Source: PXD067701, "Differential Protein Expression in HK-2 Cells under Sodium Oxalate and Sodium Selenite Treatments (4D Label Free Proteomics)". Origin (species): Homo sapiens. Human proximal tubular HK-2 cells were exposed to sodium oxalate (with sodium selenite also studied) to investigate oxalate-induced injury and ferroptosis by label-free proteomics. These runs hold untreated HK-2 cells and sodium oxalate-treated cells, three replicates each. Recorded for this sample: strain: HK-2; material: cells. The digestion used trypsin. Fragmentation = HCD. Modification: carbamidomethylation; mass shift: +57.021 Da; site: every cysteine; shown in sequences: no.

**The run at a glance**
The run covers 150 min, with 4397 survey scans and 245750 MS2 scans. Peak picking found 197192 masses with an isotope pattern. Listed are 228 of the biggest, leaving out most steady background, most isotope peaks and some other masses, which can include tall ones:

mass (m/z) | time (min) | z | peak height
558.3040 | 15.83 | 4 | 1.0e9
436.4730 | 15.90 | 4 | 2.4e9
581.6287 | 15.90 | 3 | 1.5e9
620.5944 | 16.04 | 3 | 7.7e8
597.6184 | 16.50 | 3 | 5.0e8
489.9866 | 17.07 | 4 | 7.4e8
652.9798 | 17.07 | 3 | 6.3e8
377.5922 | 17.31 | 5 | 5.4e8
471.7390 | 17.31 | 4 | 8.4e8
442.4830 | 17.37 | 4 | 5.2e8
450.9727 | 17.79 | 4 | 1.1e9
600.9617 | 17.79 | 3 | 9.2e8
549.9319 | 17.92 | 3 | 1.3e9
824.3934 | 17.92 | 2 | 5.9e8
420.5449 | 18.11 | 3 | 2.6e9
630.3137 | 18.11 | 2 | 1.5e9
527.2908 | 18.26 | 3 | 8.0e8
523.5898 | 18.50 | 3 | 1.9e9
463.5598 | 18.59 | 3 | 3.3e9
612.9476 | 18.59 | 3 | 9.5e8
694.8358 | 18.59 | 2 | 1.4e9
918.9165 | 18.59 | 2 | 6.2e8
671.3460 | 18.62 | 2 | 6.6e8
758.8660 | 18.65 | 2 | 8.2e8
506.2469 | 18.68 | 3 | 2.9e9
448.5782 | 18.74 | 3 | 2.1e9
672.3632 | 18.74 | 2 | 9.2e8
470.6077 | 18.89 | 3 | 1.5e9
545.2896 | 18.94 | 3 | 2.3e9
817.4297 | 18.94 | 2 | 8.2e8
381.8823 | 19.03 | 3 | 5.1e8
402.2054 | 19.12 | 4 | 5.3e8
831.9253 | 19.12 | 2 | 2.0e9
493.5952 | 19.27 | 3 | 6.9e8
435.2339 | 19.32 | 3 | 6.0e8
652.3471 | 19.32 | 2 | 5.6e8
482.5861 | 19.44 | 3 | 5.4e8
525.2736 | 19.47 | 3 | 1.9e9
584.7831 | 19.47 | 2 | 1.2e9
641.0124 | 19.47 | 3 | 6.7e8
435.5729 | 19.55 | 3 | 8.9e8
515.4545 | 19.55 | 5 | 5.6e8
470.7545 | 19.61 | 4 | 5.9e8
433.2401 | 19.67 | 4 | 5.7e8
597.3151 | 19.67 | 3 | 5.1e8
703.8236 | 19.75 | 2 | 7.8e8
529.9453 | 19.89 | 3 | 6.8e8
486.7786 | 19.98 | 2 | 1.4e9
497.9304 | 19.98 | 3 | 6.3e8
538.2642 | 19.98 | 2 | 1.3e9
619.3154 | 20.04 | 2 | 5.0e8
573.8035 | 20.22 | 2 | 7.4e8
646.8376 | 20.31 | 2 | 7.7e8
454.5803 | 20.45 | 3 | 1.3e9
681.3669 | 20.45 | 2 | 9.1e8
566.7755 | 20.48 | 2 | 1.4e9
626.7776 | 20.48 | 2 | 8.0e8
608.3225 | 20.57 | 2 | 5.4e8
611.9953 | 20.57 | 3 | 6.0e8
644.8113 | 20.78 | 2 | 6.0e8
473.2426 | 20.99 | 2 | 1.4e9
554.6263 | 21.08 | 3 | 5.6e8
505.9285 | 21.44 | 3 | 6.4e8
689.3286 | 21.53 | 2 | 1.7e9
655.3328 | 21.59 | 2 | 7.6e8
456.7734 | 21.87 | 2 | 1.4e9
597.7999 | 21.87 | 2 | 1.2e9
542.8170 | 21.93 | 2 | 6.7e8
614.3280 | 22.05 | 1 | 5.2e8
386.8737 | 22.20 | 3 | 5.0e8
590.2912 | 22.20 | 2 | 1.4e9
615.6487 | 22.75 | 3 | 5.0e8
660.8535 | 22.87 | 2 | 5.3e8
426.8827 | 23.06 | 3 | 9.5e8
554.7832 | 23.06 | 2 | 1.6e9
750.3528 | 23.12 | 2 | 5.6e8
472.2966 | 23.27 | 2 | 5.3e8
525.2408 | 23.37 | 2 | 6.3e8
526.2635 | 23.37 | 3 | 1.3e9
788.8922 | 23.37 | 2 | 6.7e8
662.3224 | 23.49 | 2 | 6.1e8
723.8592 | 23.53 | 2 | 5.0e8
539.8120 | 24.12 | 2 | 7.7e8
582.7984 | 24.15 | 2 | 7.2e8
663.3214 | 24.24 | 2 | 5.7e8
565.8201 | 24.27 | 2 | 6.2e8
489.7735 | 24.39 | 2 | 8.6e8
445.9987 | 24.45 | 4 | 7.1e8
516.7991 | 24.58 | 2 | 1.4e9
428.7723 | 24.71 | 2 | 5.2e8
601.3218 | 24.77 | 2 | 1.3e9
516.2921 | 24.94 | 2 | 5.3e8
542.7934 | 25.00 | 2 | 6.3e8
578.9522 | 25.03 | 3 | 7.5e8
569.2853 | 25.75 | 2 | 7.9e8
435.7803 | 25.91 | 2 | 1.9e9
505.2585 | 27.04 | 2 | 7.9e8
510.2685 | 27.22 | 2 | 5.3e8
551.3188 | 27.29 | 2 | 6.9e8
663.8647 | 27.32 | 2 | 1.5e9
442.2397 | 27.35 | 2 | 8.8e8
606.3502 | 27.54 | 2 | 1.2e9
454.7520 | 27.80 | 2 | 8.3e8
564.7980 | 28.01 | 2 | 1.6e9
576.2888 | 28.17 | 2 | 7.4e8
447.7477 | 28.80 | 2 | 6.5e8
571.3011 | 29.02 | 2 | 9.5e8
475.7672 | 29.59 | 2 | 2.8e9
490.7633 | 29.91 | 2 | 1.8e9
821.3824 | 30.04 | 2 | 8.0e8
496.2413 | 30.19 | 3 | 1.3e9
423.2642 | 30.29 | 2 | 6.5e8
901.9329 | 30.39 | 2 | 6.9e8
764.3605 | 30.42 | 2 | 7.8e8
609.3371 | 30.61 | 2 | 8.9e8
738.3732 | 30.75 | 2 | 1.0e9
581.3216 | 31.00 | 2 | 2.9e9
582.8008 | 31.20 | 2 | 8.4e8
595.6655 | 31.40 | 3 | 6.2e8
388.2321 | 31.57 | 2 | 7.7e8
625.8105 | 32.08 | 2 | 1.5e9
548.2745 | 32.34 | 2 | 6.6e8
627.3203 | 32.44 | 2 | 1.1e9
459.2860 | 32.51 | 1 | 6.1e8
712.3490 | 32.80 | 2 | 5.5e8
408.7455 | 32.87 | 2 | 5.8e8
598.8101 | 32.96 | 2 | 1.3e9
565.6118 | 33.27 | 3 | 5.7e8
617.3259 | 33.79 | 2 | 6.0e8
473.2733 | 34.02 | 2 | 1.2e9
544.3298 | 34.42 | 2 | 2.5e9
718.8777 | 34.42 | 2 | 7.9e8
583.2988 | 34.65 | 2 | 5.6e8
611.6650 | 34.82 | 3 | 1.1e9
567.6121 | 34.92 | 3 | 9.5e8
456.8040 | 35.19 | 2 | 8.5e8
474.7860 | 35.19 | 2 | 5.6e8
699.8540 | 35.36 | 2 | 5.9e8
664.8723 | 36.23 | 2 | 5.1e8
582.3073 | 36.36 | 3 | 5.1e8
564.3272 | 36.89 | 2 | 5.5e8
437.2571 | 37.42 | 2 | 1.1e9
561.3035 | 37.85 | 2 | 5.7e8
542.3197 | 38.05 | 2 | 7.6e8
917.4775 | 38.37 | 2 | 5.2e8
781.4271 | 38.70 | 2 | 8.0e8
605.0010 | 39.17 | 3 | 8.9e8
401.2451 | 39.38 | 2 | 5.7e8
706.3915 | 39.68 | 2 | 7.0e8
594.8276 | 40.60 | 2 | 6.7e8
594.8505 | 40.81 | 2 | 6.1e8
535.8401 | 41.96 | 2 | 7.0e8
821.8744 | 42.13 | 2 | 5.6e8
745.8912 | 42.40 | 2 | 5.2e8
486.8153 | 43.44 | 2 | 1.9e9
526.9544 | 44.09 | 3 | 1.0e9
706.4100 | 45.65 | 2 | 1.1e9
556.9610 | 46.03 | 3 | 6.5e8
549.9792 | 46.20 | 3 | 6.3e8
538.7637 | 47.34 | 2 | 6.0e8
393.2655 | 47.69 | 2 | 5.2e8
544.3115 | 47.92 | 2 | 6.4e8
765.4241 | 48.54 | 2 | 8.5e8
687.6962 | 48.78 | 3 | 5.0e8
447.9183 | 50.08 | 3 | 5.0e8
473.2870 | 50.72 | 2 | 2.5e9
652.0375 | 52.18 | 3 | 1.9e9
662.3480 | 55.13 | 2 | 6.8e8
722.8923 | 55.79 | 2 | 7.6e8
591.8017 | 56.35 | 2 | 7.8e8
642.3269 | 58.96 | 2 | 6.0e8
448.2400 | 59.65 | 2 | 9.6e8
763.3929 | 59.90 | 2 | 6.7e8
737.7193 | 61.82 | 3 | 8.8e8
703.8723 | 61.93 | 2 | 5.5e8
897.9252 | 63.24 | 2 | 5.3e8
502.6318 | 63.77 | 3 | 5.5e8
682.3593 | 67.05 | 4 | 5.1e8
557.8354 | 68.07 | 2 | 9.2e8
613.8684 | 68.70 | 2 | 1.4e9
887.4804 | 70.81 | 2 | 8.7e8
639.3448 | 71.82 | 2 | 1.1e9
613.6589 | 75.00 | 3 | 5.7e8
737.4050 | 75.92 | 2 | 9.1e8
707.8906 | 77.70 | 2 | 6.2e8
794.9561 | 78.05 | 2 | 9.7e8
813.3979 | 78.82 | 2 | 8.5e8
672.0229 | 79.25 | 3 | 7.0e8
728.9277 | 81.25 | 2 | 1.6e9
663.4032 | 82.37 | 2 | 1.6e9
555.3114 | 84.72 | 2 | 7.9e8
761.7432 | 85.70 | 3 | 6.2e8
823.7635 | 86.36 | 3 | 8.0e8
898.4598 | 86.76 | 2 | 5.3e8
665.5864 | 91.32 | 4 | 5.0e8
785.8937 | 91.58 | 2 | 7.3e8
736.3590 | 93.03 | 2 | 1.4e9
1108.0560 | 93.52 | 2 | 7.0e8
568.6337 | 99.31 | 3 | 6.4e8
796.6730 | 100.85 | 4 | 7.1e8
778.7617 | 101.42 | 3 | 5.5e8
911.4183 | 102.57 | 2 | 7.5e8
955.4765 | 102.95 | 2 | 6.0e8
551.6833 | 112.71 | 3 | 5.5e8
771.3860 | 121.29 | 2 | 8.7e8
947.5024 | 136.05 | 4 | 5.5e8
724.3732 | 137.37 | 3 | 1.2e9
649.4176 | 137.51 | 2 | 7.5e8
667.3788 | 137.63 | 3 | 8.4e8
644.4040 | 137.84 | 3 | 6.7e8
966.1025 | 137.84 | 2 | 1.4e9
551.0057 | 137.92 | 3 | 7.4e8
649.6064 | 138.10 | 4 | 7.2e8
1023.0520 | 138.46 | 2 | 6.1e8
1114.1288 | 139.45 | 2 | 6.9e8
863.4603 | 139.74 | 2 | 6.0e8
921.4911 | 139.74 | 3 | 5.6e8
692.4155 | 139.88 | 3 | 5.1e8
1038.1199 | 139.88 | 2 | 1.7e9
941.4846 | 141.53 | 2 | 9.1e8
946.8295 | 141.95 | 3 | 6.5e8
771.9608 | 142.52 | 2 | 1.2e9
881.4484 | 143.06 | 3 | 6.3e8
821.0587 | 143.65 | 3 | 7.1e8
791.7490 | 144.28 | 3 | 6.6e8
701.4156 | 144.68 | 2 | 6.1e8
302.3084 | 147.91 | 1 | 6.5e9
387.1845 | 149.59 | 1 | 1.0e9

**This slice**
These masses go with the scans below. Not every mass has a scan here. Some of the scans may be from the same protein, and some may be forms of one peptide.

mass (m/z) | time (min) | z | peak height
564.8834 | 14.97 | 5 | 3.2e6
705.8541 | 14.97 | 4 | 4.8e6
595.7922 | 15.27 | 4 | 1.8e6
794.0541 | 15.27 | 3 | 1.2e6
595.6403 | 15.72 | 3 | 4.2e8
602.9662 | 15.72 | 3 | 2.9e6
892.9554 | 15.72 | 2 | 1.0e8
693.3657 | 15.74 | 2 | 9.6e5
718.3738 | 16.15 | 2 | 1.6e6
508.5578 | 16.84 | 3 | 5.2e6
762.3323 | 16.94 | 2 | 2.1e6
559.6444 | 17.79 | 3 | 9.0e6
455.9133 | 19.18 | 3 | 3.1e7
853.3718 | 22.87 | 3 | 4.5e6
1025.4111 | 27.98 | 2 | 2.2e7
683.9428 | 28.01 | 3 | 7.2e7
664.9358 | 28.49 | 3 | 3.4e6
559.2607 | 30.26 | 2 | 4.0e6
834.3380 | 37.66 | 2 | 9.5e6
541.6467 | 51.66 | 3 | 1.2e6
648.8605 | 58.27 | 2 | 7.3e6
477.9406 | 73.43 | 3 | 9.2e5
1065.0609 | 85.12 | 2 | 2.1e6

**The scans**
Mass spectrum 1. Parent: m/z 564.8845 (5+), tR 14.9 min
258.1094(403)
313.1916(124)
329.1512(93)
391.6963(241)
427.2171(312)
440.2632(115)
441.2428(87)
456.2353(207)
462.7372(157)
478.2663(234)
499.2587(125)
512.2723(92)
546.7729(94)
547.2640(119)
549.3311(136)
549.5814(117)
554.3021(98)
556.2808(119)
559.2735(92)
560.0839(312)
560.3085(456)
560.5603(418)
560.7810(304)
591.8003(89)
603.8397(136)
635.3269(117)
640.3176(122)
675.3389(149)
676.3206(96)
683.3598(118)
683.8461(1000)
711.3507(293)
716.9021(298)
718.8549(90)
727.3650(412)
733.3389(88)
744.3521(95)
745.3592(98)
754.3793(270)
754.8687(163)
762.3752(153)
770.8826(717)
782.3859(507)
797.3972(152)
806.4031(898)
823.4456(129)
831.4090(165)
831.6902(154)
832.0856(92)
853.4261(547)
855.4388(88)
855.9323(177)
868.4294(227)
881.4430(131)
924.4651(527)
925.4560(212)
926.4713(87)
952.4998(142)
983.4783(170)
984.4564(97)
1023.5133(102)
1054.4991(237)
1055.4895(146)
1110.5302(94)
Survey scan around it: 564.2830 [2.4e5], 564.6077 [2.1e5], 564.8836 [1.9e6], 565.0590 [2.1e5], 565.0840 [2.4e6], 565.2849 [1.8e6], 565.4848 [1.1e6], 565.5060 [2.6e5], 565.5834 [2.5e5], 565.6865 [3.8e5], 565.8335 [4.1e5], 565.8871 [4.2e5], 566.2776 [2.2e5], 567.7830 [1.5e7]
Proposed peptide: GEAAAERPGEAAVASSPSKAN[+0.9840]GQENGHVK
Reliability: probable
Also possible: none found
Protein: Myristoylated alanine-rich C-kinase substrate (MARCKS, P29966)
What each peak is: b3 at 258.1094, internal PSK at 313.1916, b4 at 329.1512, b8++ at 391.6963, y4 at 440.2632, y13+++ at 456.2353, internal PSKAN[+0.9840] at 499.2587, b12-H2O++ at 546.7729, b12-NH3++ at 547.2640, y5 at 554.3021, internal PSKAN[+0.9840]G at 556.2808, y11++ at 591.8003, y12++ at 635.3269, b15-H2O++ at 675.3389, y6 at 683.3598, y13++ at 683.8461, b16-H2O++ at 718.8549, y14++ at 727.3650, y15-NH3++ at 762.3752, y15++ at 770.8826, b8 at 782.3859, y16-H2O++ at 797.3972, y16++ at 806.4031, y25+++ at 831.4090, y17++ at 855.9323, y8 at 868.4294, y9 at 983.4783, y10 at 1054.4991, b12 at 1110.5302

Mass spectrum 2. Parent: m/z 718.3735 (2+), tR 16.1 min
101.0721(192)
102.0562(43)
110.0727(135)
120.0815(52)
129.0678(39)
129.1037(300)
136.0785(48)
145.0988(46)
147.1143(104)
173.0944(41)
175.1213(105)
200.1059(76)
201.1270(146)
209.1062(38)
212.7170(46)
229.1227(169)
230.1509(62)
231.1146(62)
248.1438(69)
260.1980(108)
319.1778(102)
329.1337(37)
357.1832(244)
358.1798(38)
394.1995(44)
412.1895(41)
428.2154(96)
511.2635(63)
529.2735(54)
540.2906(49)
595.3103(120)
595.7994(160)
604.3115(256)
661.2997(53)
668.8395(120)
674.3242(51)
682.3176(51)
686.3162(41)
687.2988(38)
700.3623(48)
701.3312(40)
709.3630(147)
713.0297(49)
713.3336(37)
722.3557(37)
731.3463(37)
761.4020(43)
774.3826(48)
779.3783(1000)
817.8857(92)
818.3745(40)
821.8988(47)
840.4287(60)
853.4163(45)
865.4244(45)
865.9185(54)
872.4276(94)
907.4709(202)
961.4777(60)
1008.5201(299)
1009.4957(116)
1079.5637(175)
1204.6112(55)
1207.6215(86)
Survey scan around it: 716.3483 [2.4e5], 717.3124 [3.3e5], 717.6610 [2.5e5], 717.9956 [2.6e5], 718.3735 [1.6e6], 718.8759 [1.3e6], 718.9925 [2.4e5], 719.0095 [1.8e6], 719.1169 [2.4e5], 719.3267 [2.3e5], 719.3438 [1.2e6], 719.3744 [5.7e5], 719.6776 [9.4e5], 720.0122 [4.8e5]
Proposed peptide: VEQATKPSFESGR
Reliability: secure
Also possible: none found
Protein: RNA-binding motif protein, X chromosome (RBMX, P38159)
What each peak is: immonium Q at 101.0721, immonium E at 102.0562, immonium F at 120.0815, internal AT-CO at 145.0988, internal AT at 173.0944, y1 at 175.1213, internal QA at 200.1059, a2 at 201.1270, b2 at 229.1227, internal TK at 230.1509, y3 at 319.1778, b3 at 357.1832, b4 at 428.2154, b5-H2O at 511.2635, b5 at 529.2735, y10++ at 540.2906, y11-H2O++ at 595.3103, y11-NH3++ at 595.7994, y11++ at 604.3115, y12++ at 668.8395, y6 at 682.3176, p-H2O++ at 709.3630, y7 at 779.3783, y8 at 907.4709, y9 at 1008.5201, y10 at 1079.5637, b11 at 1204.6112, y11 at 1207.6215

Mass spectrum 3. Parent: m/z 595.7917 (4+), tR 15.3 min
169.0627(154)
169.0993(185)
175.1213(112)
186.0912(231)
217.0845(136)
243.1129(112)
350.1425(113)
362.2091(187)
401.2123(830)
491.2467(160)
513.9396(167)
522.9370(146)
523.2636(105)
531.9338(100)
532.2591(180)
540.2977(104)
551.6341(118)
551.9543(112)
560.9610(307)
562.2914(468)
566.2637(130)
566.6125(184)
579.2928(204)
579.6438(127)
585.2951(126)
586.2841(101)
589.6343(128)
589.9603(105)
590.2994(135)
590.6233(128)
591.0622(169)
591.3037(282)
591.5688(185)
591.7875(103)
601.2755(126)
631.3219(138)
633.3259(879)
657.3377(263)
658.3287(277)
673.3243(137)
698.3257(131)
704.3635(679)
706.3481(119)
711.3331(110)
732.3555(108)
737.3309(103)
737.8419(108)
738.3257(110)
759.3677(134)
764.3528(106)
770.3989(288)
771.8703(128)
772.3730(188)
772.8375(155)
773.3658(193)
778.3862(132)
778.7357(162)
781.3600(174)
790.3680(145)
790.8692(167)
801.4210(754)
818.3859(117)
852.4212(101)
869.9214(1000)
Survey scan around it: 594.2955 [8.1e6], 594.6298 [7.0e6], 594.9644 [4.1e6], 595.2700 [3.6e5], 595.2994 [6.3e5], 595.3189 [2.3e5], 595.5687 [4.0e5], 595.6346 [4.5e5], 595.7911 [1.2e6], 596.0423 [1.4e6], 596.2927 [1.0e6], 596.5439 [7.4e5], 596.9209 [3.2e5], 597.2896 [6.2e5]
Proposed peptide: ANGQENGHVKVN[+0.9840]GDASPAAAESGAK
Reliability: uncertain
Also possible: ANGQEN[+0.9840]GHVKVNGDASPAAAESGAK [outside chance]
The site of the modification is ambiguous.
Protein: Myristoylated alanine-rich C-kinase substrate (MARCKS, P29966)
What each peak is under the best match: b2-NH3 at 169.0627, internal PA at 169.0993, b2 at 186.0912, internal ES at 217.0845, b3 at 243.1129, y4 at 362.2091, y9++ at 401.2123, y5 at 491.2467, y6 at 562.2914, y13++ at 566.2637, y19+++ at 589.6343, y7 at 633.3259, y15++ at 673.3243, y8 at 704.3635, b14++ at 711.3331, y23+++ at 732.3555, b15-H2O++ at 737.8419, b15-NH3++ at 738.3257, y17-NH3++ at 778.3862, b16-H2O++ at 781.3600, b16++ at 790.3680, b16++ 13C at 790.8692, y9 at 801.4210

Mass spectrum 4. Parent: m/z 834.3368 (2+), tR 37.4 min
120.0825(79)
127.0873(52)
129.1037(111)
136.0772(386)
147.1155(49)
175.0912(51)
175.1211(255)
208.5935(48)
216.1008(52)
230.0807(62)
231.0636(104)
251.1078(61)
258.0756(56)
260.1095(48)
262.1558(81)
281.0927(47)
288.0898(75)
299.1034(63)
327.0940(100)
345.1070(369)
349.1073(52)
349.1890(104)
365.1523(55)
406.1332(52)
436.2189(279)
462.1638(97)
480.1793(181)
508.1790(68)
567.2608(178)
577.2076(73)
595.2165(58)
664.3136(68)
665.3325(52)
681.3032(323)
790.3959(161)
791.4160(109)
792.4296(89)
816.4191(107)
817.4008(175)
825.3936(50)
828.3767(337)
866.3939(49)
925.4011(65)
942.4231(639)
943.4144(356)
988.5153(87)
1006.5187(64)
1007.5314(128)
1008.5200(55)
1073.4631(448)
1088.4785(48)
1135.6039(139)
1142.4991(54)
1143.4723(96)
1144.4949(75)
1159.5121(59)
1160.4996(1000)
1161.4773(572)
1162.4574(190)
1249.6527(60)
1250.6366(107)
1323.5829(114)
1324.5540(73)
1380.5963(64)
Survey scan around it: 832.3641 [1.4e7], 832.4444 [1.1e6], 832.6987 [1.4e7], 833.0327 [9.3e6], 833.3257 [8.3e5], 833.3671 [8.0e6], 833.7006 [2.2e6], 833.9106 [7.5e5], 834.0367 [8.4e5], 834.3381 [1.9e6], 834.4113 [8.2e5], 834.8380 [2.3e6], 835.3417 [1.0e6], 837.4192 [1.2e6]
Proposed peptide: DDGGYSMNFNMSSSR
Reliability: secure
Also possible: none found
Protein: RNA-binding motif protein, X chromosome (RBMX, P38159) (or a close relative)
What each peak is: immonium F at 120.0825, immonium Y at 136.0772, y1 at 175.1211, internal DGG at 230.0807, b2 at 231.0636, internal YS at 251.1078, y2 at 262.1558, b3 at 288.0898, b4-H2O at 327.0940, b4 at 345.1070, y3 at 349.1890, internal GGYS at 365.1523, y4 at 436.2189, a5 at 480.1793, b5 at 508.1790, y5 at 567.2608, b6 at 595.2165, y6 at 681.3032, y7 at 828.3767, y8-NH3 at 925.4011, y8 at 942.4231, y9 at 1073.4631, y10-H2O at 1142.4991, y10-NH3 at 1143.4723, y10 at 1160.4996, y11 at 1323.5829, y12 at 1380.5963

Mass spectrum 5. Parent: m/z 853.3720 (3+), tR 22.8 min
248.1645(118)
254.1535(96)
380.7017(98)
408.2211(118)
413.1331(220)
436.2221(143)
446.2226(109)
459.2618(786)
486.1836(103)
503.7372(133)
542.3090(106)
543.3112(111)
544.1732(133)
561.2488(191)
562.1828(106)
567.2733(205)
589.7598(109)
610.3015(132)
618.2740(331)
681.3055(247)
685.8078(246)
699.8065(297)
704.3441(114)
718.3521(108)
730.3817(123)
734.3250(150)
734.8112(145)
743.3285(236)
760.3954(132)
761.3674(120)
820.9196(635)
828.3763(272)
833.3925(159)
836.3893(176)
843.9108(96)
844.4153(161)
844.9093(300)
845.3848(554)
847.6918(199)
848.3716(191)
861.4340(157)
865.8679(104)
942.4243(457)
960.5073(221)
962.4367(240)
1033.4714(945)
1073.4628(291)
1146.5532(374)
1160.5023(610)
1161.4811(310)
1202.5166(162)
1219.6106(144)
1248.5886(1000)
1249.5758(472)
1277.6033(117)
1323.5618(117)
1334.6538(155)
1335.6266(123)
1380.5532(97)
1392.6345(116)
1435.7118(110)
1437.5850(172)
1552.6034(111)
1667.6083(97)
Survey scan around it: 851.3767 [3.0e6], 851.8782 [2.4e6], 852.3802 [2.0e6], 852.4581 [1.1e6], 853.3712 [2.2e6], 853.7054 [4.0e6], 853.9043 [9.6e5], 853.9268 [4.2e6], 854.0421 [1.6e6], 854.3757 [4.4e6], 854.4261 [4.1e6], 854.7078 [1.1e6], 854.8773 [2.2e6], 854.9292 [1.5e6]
Against scan 4, this peptide measures about 890.44 Da heavier. Shared peaks include scan 4's y4, y6, y7, y8, y9, y10 and y11.
Proposed peptide: GPPSR[+14.0157]GGHMDDGGYSMNFNMSSSR
Reliability: favoured
Also possible: none found
Protein: RNA-binding motif protein, X chromosome (RBMX, P38159) (or a close relative), if the peptide is right
What each peak is: b8++ at 380.7017, y4 at 436.2221, b9++ at 446.2226, b10++ at 503.7372, b11++ at 561.2488, b12++ at 589.7598, b13++ at 618.2740, y6 at 681.3055, b14++ at 699.8065, b15-H2O++ at 734.3250, b15-NH3++ at 734.8112, b15++ at 743.3285, b8 at 760.3954, y7 at 828.3763, p-NH3+++ at 847.6918, b17++ at 865.8679, y8 at 942.4243, y9 at 1073.4628, y10 at 1160.5023, b12-NH3 at 1161.4811, y22++ at 1202.5166, y11 at 1323.5618

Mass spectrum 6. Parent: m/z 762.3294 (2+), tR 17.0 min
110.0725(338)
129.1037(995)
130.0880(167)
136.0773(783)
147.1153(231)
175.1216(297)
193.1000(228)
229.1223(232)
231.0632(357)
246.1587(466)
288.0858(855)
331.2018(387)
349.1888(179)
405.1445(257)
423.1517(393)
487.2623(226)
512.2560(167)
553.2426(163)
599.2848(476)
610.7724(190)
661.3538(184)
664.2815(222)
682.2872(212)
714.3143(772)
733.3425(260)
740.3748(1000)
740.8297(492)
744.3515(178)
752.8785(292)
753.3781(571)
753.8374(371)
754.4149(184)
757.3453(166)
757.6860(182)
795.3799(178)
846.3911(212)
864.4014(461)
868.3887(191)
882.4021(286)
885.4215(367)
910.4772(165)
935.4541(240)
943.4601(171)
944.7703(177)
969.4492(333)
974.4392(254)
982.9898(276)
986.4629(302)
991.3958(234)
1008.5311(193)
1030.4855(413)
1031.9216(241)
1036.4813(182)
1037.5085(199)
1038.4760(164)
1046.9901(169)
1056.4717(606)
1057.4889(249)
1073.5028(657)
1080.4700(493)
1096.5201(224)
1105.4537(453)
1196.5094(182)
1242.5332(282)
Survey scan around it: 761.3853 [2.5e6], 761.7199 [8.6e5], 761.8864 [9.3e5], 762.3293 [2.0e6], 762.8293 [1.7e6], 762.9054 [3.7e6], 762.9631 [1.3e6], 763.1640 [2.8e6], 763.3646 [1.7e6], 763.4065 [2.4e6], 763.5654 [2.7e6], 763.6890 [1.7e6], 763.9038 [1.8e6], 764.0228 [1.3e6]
Proposed peptide: DDGYSTK[+43.0058]DSYSSR
Reliability: probable
Also possible: none found
Protein: RNA-binding motif protein, X chromosome (RBMX, P38159) (or a close relative)
What each peak is: immonium Y at 136.0773, y1 at 175.1216, b2 at 231.0632, b3 at 288.0858, y3 at 349.1888, y4 at 512.2560, y5 at 599.2848, y6 at 714.3143, y7-NH3 at 868.3887, y7 at 885.4215, y8-NH3 at 969.4492, y8 at 986.4629, y9-NH3 at 1056.4717, y9 at 1073.5028

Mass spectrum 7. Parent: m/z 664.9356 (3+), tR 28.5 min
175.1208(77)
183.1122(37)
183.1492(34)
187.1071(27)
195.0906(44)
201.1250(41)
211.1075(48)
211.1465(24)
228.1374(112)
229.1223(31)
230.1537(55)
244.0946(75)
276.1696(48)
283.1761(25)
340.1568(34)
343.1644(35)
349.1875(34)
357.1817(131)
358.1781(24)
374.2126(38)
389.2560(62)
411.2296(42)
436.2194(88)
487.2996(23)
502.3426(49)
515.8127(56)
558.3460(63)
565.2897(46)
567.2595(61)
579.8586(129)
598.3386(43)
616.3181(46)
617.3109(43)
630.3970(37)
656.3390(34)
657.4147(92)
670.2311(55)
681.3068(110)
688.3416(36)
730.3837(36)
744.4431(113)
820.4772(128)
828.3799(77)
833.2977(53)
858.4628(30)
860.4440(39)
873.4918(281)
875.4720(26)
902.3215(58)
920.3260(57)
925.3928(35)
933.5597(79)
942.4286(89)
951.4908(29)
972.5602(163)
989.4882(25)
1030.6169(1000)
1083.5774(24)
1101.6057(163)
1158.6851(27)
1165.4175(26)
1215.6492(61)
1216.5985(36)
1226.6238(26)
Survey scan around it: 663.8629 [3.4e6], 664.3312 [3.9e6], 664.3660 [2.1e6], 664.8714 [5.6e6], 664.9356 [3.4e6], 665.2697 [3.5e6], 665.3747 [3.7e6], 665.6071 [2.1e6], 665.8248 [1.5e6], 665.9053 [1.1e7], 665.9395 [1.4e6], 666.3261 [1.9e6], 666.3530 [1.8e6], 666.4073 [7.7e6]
Relative to scan 4, this peptide measures about 325.13 Da heavier. The peaks in common include that scan's y1, y3, y4, y5, y6, y7 and y8. Moved by the same mass: that scan's b4 to 670.2311 (b7 here), b5 to 833.2977 (b8 here), b6 to 920.3260 (b9 here).
Proposed peptide: GHMDDGGYSMNFNMSSSR
Reliability: secure
Also possible: none found
Protein: RNA-binding motif protein, X chromosome (RBMX, P38159) (or a close relative)
What each peak is: y1 at 175.1208, b2 at 195.0906, y3 at 349.1875, y4 at 436.2194, y5 at 567.2595, b7 at 670.2311, y6 at 681.3068, y7 at 828.3799, b8 at 833.2977, b9-H2O at 902.3215, b9 at 920.3260, y8-NH3 at 925.3928, y8 at 942.4286, b11 at 1165.4175

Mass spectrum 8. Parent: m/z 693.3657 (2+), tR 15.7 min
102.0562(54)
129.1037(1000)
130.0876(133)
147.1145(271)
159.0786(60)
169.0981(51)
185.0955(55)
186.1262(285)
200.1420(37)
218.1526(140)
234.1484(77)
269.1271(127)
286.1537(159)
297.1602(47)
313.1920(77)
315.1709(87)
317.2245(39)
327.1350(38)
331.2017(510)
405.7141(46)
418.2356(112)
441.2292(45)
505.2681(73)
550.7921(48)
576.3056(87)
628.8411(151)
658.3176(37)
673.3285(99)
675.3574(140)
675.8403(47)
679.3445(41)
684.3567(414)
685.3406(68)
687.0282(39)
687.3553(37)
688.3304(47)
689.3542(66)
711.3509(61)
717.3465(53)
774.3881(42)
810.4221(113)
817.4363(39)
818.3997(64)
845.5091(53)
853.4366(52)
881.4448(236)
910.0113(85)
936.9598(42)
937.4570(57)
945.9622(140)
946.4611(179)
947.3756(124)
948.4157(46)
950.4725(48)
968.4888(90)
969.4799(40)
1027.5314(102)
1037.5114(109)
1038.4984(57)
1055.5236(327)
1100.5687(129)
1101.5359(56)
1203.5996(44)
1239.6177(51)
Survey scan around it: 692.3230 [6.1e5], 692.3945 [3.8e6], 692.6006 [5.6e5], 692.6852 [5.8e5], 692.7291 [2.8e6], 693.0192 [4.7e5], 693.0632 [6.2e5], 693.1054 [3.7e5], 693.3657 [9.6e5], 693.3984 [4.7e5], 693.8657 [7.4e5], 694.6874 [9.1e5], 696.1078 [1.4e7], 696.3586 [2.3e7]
Proposed peptide: ERPGEAAVASSPSK
Reliability: secure
Also possible: none found
Protein: Myristoylated alanine-rich C-kinase substrate (MARCKS, P29966)
What each peak is: a1 at 102.0562, y1-H2O at 129.1037, y1-NH3 at 130.0876, y1 at 147.1145, internal AS at 159.0786, internal SP at 185.0955, y2 at 234.1484, b2-NH3 at 269.1271, b2 at 286.1537, y3-H2O at 313.1920, y3 at 331.2017, b8++ at 405.7141, y4 at 418.2356, b9++ at 441.2292, y5 at 505.2681, y12++ at 550.7921, y6 at 576.3056, y13++ at 628.8411, p-H2O++ at 684.3567, b7 at 711.3509, b8 at 810.4221, b9 at 881.4448, b10-H2O at 950.4725, b10 at 968.4888, a11 at 1027.5314, b11-H2O at 1037.5114, b11-NH3 at 1038.4984, b11 at 1055.5236, y12 at 1100.5687, b13 at 1239.6177

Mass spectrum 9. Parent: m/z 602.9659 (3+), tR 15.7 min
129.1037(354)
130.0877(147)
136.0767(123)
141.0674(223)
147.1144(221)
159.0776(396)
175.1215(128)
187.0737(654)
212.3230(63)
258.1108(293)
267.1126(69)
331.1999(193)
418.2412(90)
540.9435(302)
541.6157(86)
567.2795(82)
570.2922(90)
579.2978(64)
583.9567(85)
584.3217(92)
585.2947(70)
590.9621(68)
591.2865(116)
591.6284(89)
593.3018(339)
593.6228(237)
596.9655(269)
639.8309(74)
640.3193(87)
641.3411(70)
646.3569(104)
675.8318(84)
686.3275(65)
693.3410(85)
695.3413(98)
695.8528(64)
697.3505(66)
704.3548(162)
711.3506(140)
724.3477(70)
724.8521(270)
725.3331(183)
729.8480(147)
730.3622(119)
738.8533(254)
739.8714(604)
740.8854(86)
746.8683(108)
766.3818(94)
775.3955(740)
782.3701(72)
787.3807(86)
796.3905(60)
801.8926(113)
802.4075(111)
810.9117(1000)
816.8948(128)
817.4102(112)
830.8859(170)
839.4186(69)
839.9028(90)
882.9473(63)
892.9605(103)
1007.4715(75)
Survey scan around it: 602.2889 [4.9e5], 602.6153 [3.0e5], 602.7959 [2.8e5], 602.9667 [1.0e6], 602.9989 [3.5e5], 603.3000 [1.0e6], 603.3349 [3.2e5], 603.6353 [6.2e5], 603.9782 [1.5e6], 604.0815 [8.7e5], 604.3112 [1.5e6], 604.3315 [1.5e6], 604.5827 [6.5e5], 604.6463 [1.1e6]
Proposed peptide: unknown

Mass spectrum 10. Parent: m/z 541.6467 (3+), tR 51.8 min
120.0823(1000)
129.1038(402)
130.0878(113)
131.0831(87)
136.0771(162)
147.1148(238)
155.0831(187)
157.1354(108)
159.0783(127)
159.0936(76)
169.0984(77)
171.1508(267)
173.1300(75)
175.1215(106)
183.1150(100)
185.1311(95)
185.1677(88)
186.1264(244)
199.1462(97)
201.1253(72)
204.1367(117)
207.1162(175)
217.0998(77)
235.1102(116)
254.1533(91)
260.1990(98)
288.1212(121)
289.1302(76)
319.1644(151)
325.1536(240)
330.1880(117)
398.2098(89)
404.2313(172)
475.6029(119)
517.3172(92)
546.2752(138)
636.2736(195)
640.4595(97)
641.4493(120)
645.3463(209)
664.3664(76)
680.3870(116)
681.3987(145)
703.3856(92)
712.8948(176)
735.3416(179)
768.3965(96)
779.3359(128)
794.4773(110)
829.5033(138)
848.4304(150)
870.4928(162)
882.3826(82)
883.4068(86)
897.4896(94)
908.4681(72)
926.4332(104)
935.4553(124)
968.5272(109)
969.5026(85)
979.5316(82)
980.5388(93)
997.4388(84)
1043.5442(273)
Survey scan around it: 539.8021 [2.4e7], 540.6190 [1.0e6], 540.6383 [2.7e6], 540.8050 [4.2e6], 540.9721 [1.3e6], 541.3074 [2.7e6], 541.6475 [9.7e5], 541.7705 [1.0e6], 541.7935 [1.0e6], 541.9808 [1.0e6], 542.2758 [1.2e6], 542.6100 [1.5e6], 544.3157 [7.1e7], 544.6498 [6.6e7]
Proposed peptide: VVPGVKPQDWISAAR
Reliability: secure
Also possible: none found
Protein: Endoplasmic reticulum membrane protein complex subunit 7 (EMC7, Q9NPA0)
What each peak is: immonium W at 159.0936, a2 at 171.1508, y1 at 175.1215, b2 at 199.1462, y4 at 404.2313, y13+++ at 475.6029, y5 at 517.3172, b12-NH3++ at 645.3463, y12++ at 664.3664, b13-H2O++ at 680.3870, y13++ at 712.8948, y9 at 1043.5442

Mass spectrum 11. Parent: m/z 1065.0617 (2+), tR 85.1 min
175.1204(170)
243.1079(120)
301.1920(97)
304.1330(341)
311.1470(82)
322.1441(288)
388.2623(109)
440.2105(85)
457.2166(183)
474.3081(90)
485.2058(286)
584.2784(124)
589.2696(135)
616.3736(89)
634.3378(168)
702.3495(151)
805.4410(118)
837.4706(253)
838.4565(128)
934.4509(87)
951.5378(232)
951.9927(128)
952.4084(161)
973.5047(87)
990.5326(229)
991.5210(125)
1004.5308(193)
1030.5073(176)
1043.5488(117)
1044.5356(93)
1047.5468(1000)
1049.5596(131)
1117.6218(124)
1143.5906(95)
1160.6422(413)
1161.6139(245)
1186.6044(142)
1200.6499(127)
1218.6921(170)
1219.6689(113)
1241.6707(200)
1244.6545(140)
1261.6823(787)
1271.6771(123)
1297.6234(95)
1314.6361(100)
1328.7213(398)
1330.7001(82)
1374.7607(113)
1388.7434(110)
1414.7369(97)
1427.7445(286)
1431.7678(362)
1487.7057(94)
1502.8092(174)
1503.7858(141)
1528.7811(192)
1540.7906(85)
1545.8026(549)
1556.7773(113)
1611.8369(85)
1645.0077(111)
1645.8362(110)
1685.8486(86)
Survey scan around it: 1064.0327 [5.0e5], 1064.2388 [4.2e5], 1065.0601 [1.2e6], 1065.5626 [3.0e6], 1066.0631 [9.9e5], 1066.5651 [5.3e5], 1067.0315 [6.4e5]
Proposed peptide: SSFYVNGLTLGGQK[+43.0058]CSVIR
Reliability: probable
Also possible: none found
Protein: Profilin-1 (PFN1, P07737)
What each peak is: y1 at 175.1204, b3-H2O at 304.1330, b3 at 322.1441, y4 at 474.3081, b4 at 485.2058, b5 at 584.2784, y5 at 634.3378, y6 at 805.4410, y8-NH3 at 973.5047, y8 at 990.5326, y9-NH3 at 1030.5073, y9 at 1047.5468, y10-NH3 at 1143.5906, y10 at 1160.6422, y11-NH3 at 1244.6545, y11 at 1261.6823, y12 at 1374.7607, y13-NH3 at 1414.7369, y13 at 1431.7678, y14-NH3 at 1528.7811, y14 at 1545.8026

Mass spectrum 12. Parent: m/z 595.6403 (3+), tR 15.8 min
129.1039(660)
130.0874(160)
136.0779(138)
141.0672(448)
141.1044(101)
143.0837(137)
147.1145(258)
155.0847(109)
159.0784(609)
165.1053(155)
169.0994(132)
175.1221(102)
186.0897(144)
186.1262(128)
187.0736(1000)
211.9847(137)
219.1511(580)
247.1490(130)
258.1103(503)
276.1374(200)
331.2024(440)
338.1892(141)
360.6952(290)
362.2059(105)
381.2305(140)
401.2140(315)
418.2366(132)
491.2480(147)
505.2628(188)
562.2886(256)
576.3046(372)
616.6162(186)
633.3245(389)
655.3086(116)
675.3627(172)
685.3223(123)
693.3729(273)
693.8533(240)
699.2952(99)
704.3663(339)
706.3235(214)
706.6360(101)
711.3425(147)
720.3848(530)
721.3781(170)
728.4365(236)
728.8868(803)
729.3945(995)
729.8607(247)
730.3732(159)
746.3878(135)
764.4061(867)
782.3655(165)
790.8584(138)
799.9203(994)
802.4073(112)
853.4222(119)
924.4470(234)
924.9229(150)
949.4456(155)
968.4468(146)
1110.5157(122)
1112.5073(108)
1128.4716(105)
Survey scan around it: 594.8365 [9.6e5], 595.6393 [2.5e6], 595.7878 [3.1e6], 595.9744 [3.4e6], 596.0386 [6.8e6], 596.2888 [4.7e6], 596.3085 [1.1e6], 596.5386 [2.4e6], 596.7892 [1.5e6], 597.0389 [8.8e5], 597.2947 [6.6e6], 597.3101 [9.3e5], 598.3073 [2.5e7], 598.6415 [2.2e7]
Compared with scan 8, the neutral mass is about 399.18 Da heavier. Shared peaks include scan 8's y1, y3, y4, y5 and y6. Moved by the same mass: that scan's b2 to 685.3223 (b7 here), b7 to 1110.5157 (b12 here).
Proposed peptide: GEAAAERPGEAAVASSPSK
Reliability: secure
Also possible: none found
Protein: Myristoylated alanine-rich C-kinase substrate (MARCKS, P29966)
What each peak is: y1-H2O at 129.1039, y1-NH3 at 130.0874, internal AA at 143.0837, y1 at 147.1145, internal PG at 155.0847, a2 at 159.0784, b2 at 187.0736, b3 at 258.1103, y3 at 331.2024, y7++ at 338.1892, y4-NH3 at 401.2140, y4 at 418.2366, y5 at 505.2628, y6 at 576.3046, y7 at 675.3627, b7 at 685.3223, y14++ at 693.3729, y15++ at 728.8868, y8-NH3 at 729.3945, y16++ at 764.4061, b8 at 782.3655, y17++ at 799.9203, b10 at 968.4468, b12 at 1110.5157

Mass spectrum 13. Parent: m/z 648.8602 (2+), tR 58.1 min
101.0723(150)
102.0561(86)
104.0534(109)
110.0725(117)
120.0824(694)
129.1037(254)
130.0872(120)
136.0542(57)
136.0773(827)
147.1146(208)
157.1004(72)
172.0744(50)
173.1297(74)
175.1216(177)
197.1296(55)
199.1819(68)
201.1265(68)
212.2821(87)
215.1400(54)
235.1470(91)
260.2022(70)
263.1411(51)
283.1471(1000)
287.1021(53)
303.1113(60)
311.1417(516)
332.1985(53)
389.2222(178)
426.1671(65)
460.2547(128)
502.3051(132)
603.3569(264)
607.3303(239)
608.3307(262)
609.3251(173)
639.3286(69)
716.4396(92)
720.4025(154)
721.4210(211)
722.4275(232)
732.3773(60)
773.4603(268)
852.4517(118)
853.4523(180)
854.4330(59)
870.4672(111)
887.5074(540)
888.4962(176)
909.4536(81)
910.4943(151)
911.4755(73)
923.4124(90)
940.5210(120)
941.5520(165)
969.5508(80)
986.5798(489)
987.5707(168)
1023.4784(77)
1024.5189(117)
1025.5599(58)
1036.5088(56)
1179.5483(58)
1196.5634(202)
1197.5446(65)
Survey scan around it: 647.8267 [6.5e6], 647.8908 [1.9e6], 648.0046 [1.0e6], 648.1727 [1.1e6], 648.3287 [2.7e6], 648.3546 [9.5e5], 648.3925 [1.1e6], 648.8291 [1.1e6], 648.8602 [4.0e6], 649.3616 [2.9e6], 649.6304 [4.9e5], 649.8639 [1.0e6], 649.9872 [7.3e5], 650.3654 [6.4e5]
Proposed peptide: FYVNGLTLGGQK
Reliability: secure
Also possible: none found
Protein: Profilin-1 (PFN1, P07737)
What each peak is: immonium Q at 101.0723, immonium F at 120.0824, y1-H2O at 129.1037, y1-NH3 at 130.0872, immonium Y at 136.0773, y1 at 147.1146, internal NG at 172.0744, internal LT-H2O at 197.1296, internal LT at 215.1400, internal YV-CO at 235.1470, internal YV at 263.1411, a2 at 283.1471, b2 at 311.1417, y3 at 332.1985, y4 at 389.2222, y5 at 502.3051, y6 at 603.3569, y7 at 716.4396, y8 at 773.4603, y9-NH3 at 870.4672, y9 at 887.5074, y10-NH3 at 969.5508, y10 at 986.5798

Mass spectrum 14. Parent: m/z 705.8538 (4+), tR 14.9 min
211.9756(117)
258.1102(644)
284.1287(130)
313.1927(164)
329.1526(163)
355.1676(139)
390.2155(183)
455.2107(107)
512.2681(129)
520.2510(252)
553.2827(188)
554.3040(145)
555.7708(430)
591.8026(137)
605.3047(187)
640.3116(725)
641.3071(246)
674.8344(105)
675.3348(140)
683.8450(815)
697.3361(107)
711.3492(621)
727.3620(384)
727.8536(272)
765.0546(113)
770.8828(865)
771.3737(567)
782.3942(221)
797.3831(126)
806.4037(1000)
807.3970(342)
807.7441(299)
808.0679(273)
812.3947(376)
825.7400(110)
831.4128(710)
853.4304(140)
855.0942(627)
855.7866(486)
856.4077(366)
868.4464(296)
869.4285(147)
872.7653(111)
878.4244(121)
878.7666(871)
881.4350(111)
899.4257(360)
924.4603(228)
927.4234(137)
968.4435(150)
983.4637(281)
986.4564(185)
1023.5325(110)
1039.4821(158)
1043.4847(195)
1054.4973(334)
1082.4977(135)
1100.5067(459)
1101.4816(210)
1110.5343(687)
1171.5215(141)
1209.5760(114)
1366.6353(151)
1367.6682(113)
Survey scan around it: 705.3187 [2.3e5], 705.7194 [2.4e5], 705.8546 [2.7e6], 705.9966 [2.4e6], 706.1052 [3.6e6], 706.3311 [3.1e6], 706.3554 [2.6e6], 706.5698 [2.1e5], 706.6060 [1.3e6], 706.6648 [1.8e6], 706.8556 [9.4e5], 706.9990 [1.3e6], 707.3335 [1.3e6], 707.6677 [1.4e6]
The same neutral mass as scan 1, in a different charge state and at about the same time. The peaks in common include that scan's y9, y10, y11++, y13++, y14++, y15++, y16++ and y25+++.
Proposed peptide: GEAAAERPGEAAVASSPSKAN[+0.9840]GQENGHVK
Reliability: favoured
Also possible: GEAAAERPGEAAVASSPSKANGQEN[+0.9840]GHVK [outside chance]; GEAAAERPGEAAVASSPSKANGQ[+0.9840]ENGHVK [outside chance]
The site of the modification is ambiguous.
Protein: Myristoylated alanine-rich C-kinase substrate (MARCKS, P29966)
What each peak is under the best match: b3 at 258.1102, internal PGE at 284.1287, internal PSK at 313.1927, b4 at 329.1526, internal PGEA at 355.1676, b11++ at 520.2510, y5 at 554.3040, b12++ at 555.7708, y11++ at 591.8026, b13++ at 605.3047, y13-H2O++ at 674.8344, b15-H2O++ at 675.3348, y13++ at 683.8450, y14++ at 727.3620, b16++ at 727.8536, y15++ at 770.8828, b8 at 782.3942, y16-H2O++ at 797.3831, y16++ at 806.4037, y24+++ at 807.7441, y25+++ at 831.4128, y26+++ at 855.0942, y8 at 868.4464, y27+++ at 878.7666, b10 at 968.4435, y9 at 983.4637, b11 at 1039.4821, y10 at 1054.4973, b12 at 1110.5343, b13 at 1209.5760, b15 at 1367.6682

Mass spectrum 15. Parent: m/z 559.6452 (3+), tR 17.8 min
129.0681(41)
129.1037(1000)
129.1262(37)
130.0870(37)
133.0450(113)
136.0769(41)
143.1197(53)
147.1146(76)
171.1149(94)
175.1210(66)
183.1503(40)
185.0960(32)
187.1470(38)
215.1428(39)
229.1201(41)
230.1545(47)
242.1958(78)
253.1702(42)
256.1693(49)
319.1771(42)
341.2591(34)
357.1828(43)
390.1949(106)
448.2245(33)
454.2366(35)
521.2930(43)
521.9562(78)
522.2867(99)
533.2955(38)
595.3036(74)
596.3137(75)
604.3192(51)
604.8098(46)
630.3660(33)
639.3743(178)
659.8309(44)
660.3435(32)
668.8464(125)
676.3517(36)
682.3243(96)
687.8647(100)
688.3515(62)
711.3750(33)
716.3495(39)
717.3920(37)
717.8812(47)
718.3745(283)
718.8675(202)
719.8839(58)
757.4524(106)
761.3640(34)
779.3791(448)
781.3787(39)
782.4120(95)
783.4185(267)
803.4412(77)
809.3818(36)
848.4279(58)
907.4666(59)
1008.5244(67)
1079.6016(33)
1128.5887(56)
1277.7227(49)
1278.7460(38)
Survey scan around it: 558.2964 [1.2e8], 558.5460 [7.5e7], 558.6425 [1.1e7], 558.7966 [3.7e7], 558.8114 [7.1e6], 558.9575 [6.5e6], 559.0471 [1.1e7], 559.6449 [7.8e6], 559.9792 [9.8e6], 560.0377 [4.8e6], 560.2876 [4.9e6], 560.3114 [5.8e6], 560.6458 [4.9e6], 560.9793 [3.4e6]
Relative to scan 2, this peptide measures about 241.18 Da heavier. Recurring here: scan 2's y1, y3, y6, y7, y8, y9 and y11++.
Proposed peptide: IKVEQATKPSFESGR
Reliability: secure
Also possible: none found
Protein: RNA-binding motif protein, X chromosome (RBMX, P38159)
What each peak is: y1 at 175.1210, y3 at 319.1771, b3 at 341.2591, internal VEQ at 357.1828, y7++ at 390.1949, y4 at 448.2245, y8++ at 454.2366, y11-H2O++ at 595.3036, y11++ at 604.3192, y12-H2O++ at 659.8309, y6 at 682.3243, y13++ at 718.3745, y7-H2O at 761.3640, y7 at 779.3791, y14++ at 782.4120, y8 at 907.4666, y9 at 1008.5244

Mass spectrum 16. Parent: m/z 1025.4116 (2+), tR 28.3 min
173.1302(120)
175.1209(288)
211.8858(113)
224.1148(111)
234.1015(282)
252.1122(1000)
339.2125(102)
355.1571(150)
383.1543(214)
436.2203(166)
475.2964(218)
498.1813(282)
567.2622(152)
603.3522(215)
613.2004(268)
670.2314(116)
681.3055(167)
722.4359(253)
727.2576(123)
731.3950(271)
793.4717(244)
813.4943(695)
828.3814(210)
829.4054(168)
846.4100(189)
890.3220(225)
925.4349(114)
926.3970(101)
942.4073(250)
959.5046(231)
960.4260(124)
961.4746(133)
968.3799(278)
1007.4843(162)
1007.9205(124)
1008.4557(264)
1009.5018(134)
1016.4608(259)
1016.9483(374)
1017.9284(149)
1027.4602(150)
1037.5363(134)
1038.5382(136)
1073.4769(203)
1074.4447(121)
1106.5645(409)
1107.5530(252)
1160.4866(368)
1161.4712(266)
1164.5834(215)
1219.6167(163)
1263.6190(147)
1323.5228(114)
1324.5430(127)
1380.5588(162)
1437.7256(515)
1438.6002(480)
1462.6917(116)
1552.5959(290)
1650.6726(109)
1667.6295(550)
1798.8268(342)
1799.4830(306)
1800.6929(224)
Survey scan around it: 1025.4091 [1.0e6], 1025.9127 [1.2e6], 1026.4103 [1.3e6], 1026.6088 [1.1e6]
Compared with scan 7, the neutral mass is about 57.02 Da heavier. Shared peaks include scan 7's y1, y4, y5, y6, y7 and y8. Moved by the same mass: that scan's b2 to 252.1122 (b3 here), b7 to 727.2576 (b8 here), b8 to 890.3220 (b9 here).
Proposed peptide: GGHMDDGGYSMNFNMSSSR
Reliability: secure
Also possible: none found
Protein: RNA-binding motif protein, X chromosome (RBMX, P38159) (or a close relative)
What each peak is: y1 at 175.1209, a3 at 224.1148, b3-H2O at 234.1015, b3 at 252.1122, a4 at 355.1571, b4 at 383.1543, y4 at 436.2203, b5 at 498.1813, y5 at 567.2622, b6 at 613.2004, b7 at 670.2314, y6 at 681.3055, b8 at 727.2576, y7 at 828.3814, b9 at 890.3220, y8 at 942.4073, y17++ at 968.3799, y9 at 1073.4769, y10 at 1160.4866, y12 at 1380.5588, y14 at 1552.5959, y15 at 1667.6295

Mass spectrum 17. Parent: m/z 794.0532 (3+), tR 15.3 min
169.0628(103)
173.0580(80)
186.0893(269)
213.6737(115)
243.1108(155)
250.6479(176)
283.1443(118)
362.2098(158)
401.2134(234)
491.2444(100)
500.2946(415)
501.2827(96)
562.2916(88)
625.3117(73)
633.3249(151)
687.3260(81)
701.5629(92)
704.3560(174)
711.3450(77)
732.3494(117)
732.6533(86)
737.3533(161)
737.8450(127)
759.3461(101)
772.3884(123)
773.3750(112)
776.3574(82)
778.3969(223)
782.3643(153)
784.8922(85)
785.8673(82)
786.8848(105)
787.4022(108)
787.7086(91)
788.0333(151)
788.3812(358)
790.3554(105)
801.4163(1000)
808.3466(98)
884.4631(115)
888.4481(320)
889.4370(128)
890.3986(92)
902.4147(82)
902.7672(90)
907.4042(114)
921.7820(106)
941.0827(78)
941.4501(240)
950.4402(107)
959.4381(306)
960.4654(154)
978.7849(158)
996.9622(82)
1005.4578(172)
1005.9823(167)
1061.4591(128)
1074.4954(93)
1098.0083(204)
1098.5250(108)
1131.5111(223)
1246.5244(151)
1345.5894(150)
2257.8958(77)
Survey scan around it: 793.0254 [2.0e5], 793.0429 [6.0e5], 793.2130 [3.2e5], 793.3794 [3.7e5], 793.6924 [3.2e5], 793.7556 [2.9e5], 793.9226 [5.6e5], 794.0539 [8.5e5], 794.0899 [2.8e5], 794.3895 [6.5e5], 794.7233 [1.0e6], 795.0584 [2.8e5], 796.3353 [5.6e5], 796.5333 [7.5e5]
Proposed peptide: ANGQENGHVKVN[+0.9840]GDASPAAAESGAK
Reliability: favoured
Also possible: none found
Protein: Myristoylated alanine-rich C-kinase substrate (MARCKS, P29966), if the peptide is right
What each peak is: b2-NH3 at 169.0628, internal N[+0.9840]G at 173.0580, b2 at 186.0893, b3 at 243.1108, y4 at 362.2098, y9++ at 401.2134, y5 at 491.2444, y6 at 562.2916, b12++ at 625.3117, y7 at 633.3249, y8-NH3 at 687.3260, y8 at 704.3560, y23+++ at 732.3494, y16++ at 737.3533, b15-H2O++ at 737.8450, y17-NH3++ at 778.3969, y17++ at 786.8848, p-H2O+++ at 788.0333, p-NH3+++ at 788.3812, b16++ at 790.3554, y9 at 801.4163, b8 at 808.3466, y10 at 888.4481, b9-NH3 at 890.3986, b9 at 907.4042, y11-H2O at 941.4501, y21-NH3++ at 996.9622, y12 at 1074.4954, y23++ at 1098.0083, y13 at 1131.5111

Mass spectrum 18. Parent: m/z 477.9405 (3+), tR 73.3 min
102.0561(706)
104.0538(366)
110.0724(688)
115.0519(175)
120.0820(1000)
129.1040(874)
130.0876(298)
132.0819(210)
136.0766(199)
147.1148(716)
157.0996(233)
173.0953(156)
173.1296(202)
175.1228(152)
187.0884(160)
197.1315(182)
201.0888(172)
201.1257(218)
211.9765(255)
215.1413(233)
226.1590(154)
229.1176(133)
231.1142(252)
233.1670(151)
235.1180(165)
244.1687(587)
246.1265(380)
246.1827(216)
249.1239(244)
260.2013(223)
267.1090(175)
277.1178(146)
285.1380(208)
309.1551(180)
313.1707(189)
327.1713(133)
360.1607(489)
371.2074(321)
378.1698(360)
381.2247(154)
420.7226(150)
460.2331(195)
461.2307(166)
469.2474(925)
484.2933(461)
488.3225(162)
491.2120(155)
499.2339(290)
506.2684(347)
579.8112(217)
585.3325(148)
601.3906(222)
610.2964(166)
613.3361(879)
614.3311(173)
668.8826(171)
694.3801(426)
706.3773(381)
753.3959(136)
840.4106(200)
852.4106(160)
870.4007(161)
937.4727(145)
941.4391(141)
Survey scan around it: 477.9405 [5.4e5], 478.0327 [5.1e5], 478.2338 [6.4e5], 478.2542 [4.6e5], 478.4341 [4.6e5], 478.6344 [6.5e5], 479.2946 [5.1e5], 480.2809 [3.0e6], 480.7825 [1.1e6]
Proposed peptide: RVDLELSIMEVK
Reliability: secure
Also possible: none found
Protein: Actin filament-associated protein 1-like 2 (AFAP1L2, Q8N4X5)
What each peak is: immonium E at 102.0561, immonium M at 104.0538, b2-NH3++ at 120.0820, y1-H2O at 129.1040, y1-NH3 at 130.0876, y1 at 147.1148, y2 at 246.1827, internal MEV at 360.1607, b3 at 371.2074, b4 at 484.2933, y4 at 506.2684, y10-H2O++ at 579.8112, b5 at 613.3361, y6 at 706.3773

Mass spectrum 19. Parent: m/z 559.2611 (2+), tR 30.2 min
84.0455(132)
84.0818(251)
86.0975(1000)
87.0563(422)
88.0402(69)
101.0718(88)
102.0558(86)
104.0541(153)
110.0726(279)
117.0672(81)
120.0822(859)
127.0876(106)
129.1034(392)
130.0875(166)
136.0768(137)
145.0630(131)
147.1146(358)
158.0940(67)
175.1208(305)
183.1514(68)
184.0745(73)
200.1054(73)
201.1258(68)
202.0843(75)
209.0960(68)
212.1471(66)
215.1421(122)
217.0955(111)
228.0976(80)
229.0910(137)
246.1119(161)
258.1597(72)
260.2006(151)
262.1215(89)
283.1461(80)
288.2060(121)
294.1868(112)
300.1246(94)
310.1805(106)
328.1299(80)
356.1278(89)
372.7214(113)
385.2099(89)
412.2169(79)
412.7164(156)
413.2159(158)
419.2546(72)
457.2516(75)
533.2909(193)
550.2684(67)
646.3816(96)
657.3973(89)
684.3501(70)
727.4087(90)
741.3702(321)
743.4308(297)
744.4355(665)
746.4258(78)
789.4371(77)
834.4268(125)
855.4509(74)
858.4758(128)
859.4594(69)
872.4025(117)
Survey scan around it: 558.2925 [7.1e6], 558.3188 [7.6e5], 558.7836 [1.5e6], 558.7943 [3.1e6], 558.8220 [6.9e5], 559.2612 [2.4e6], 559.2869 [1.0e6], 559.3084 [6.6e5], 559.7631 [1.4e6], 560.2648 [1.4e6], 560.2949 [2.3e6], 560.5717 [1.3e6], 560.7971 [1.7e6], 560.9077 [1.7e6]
Proposed peptide: SGTMGFNEFK
Reliability: secure
Also possible: none found
Protein: Sorcin (SRI, P30626)
What each peak is: immonium E-H2O at 84.0455, immonium K-NH3 at 84.0818, immonium N at 87.0563, immonium E at 102.0558, immonium M at 104.0541, a2 at 117.0672, immonium F at 120.0822, y1-H2O at 129.1034, y1-NH3 at 130.0875, b2 at 145.0630, y1 at 147.1146, b3-H2O at 228.0976, b3 at 246.1119, y2 at 294.1868, y5 at 684.3501, y6 at 741.3702, y7 at 872.4025

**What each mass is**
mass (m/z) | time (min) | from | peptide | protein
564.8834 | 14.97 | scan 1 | GEAAAERPGEAAVASSPSKAN[+0.9840]GQENGHVK | MARCKS
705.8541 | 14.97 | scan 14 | GEAAAERPGEAAVASSPSKAN[+0.9840]GQENGHVK (site uncertain) | MARCKS
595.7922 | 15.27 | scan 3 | ANGQENGHVKVN[+0.9840]GDASPAAAESGAK (site uncertain) | MARCKS
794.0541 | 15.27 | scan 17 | ANGQENGHVKVN[+0.9840]GDASPAAAESGAK (uncertain) | MARCKS, if the peptide is right
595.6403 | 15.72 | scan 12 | GEAAAERPGEAAVASSPSK | MARCKS
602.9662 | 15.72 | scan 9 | unknown | -
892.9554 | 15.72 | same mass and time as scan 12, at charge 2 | GEAAAERPGEAAVASSPSK | MARCKS
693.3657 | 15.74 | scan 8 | ERPGEAAVASSPSK | MARCKS
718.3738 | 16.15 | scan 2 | VEQATKPSFESGR | RBMX
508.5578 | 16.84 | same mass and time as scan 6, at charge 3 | DDGYSTK[+43.0058]DSYSSR | RBMX (or a close relative)
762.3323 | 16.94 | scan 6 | DDGYSTK[+43.0058]DSYSSR | RBMX (or a close relative)
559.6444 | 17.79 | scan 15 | IKVEQATKPSFESGR | RBMX
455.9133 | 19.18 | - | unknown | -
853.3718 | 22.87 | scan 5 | GPPSR[+14.0157]GGHMDDGGYSMNFNMSSSR (uncertain) | RBMX (or a close relative), if the peptide is right
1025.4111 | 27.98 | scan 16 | GGHMDDGGYSMNFNMSSSR | RBMX (or a close relative)
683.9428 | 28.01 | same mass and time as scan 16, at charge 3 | GGHMDDGGYSMNFNMSSSR | RBMX (or a close relative)
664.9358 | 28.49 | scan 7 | GHMDDGGYSMNFNMSSSR | RBMX (or a close relative)
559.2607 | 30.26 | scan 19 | SGTMGFNEFK | SRI
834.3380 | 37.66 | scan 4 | DDGGYSMNFNMSSSR | RBMX (or a close relative)
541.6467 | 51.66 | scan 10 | VVPGVKPQDWISAAR | EMC7
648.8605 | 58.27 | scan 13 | FYVNGLTLGGQK | PFN1
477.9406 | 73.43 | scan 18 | RVDLELSIMEVK | AFAP1L2
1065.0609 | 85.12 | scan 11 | SSFYVNGLTLGGQK[+43.0058]CSVIR | PFN1

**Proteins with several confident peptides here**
- Scans 1, 3, 8, 12 and 14: 4 peptides of Myristoylated alanine-rich C-kinase substrate (MARCKS, P29966). These scans cover residues 12-55 of its 332 residues. Scan 17 may belong here too.
- Scans 2, 4, 6, 7, 15 and 16: 6 peptides of RNA-binding motif protein, X chromosome (RBMX, P38159). These scans cover residues 79-93, 126-144 and 211-223 of its 391 residues. 4 of the peptides could also come from a close relative. Scan 5 may belong here too.
- Scans 11 and 13: 2 peptides of Profilin-1 (PFN1, P07737). These scans cover residues 57-75 of its 140 residues.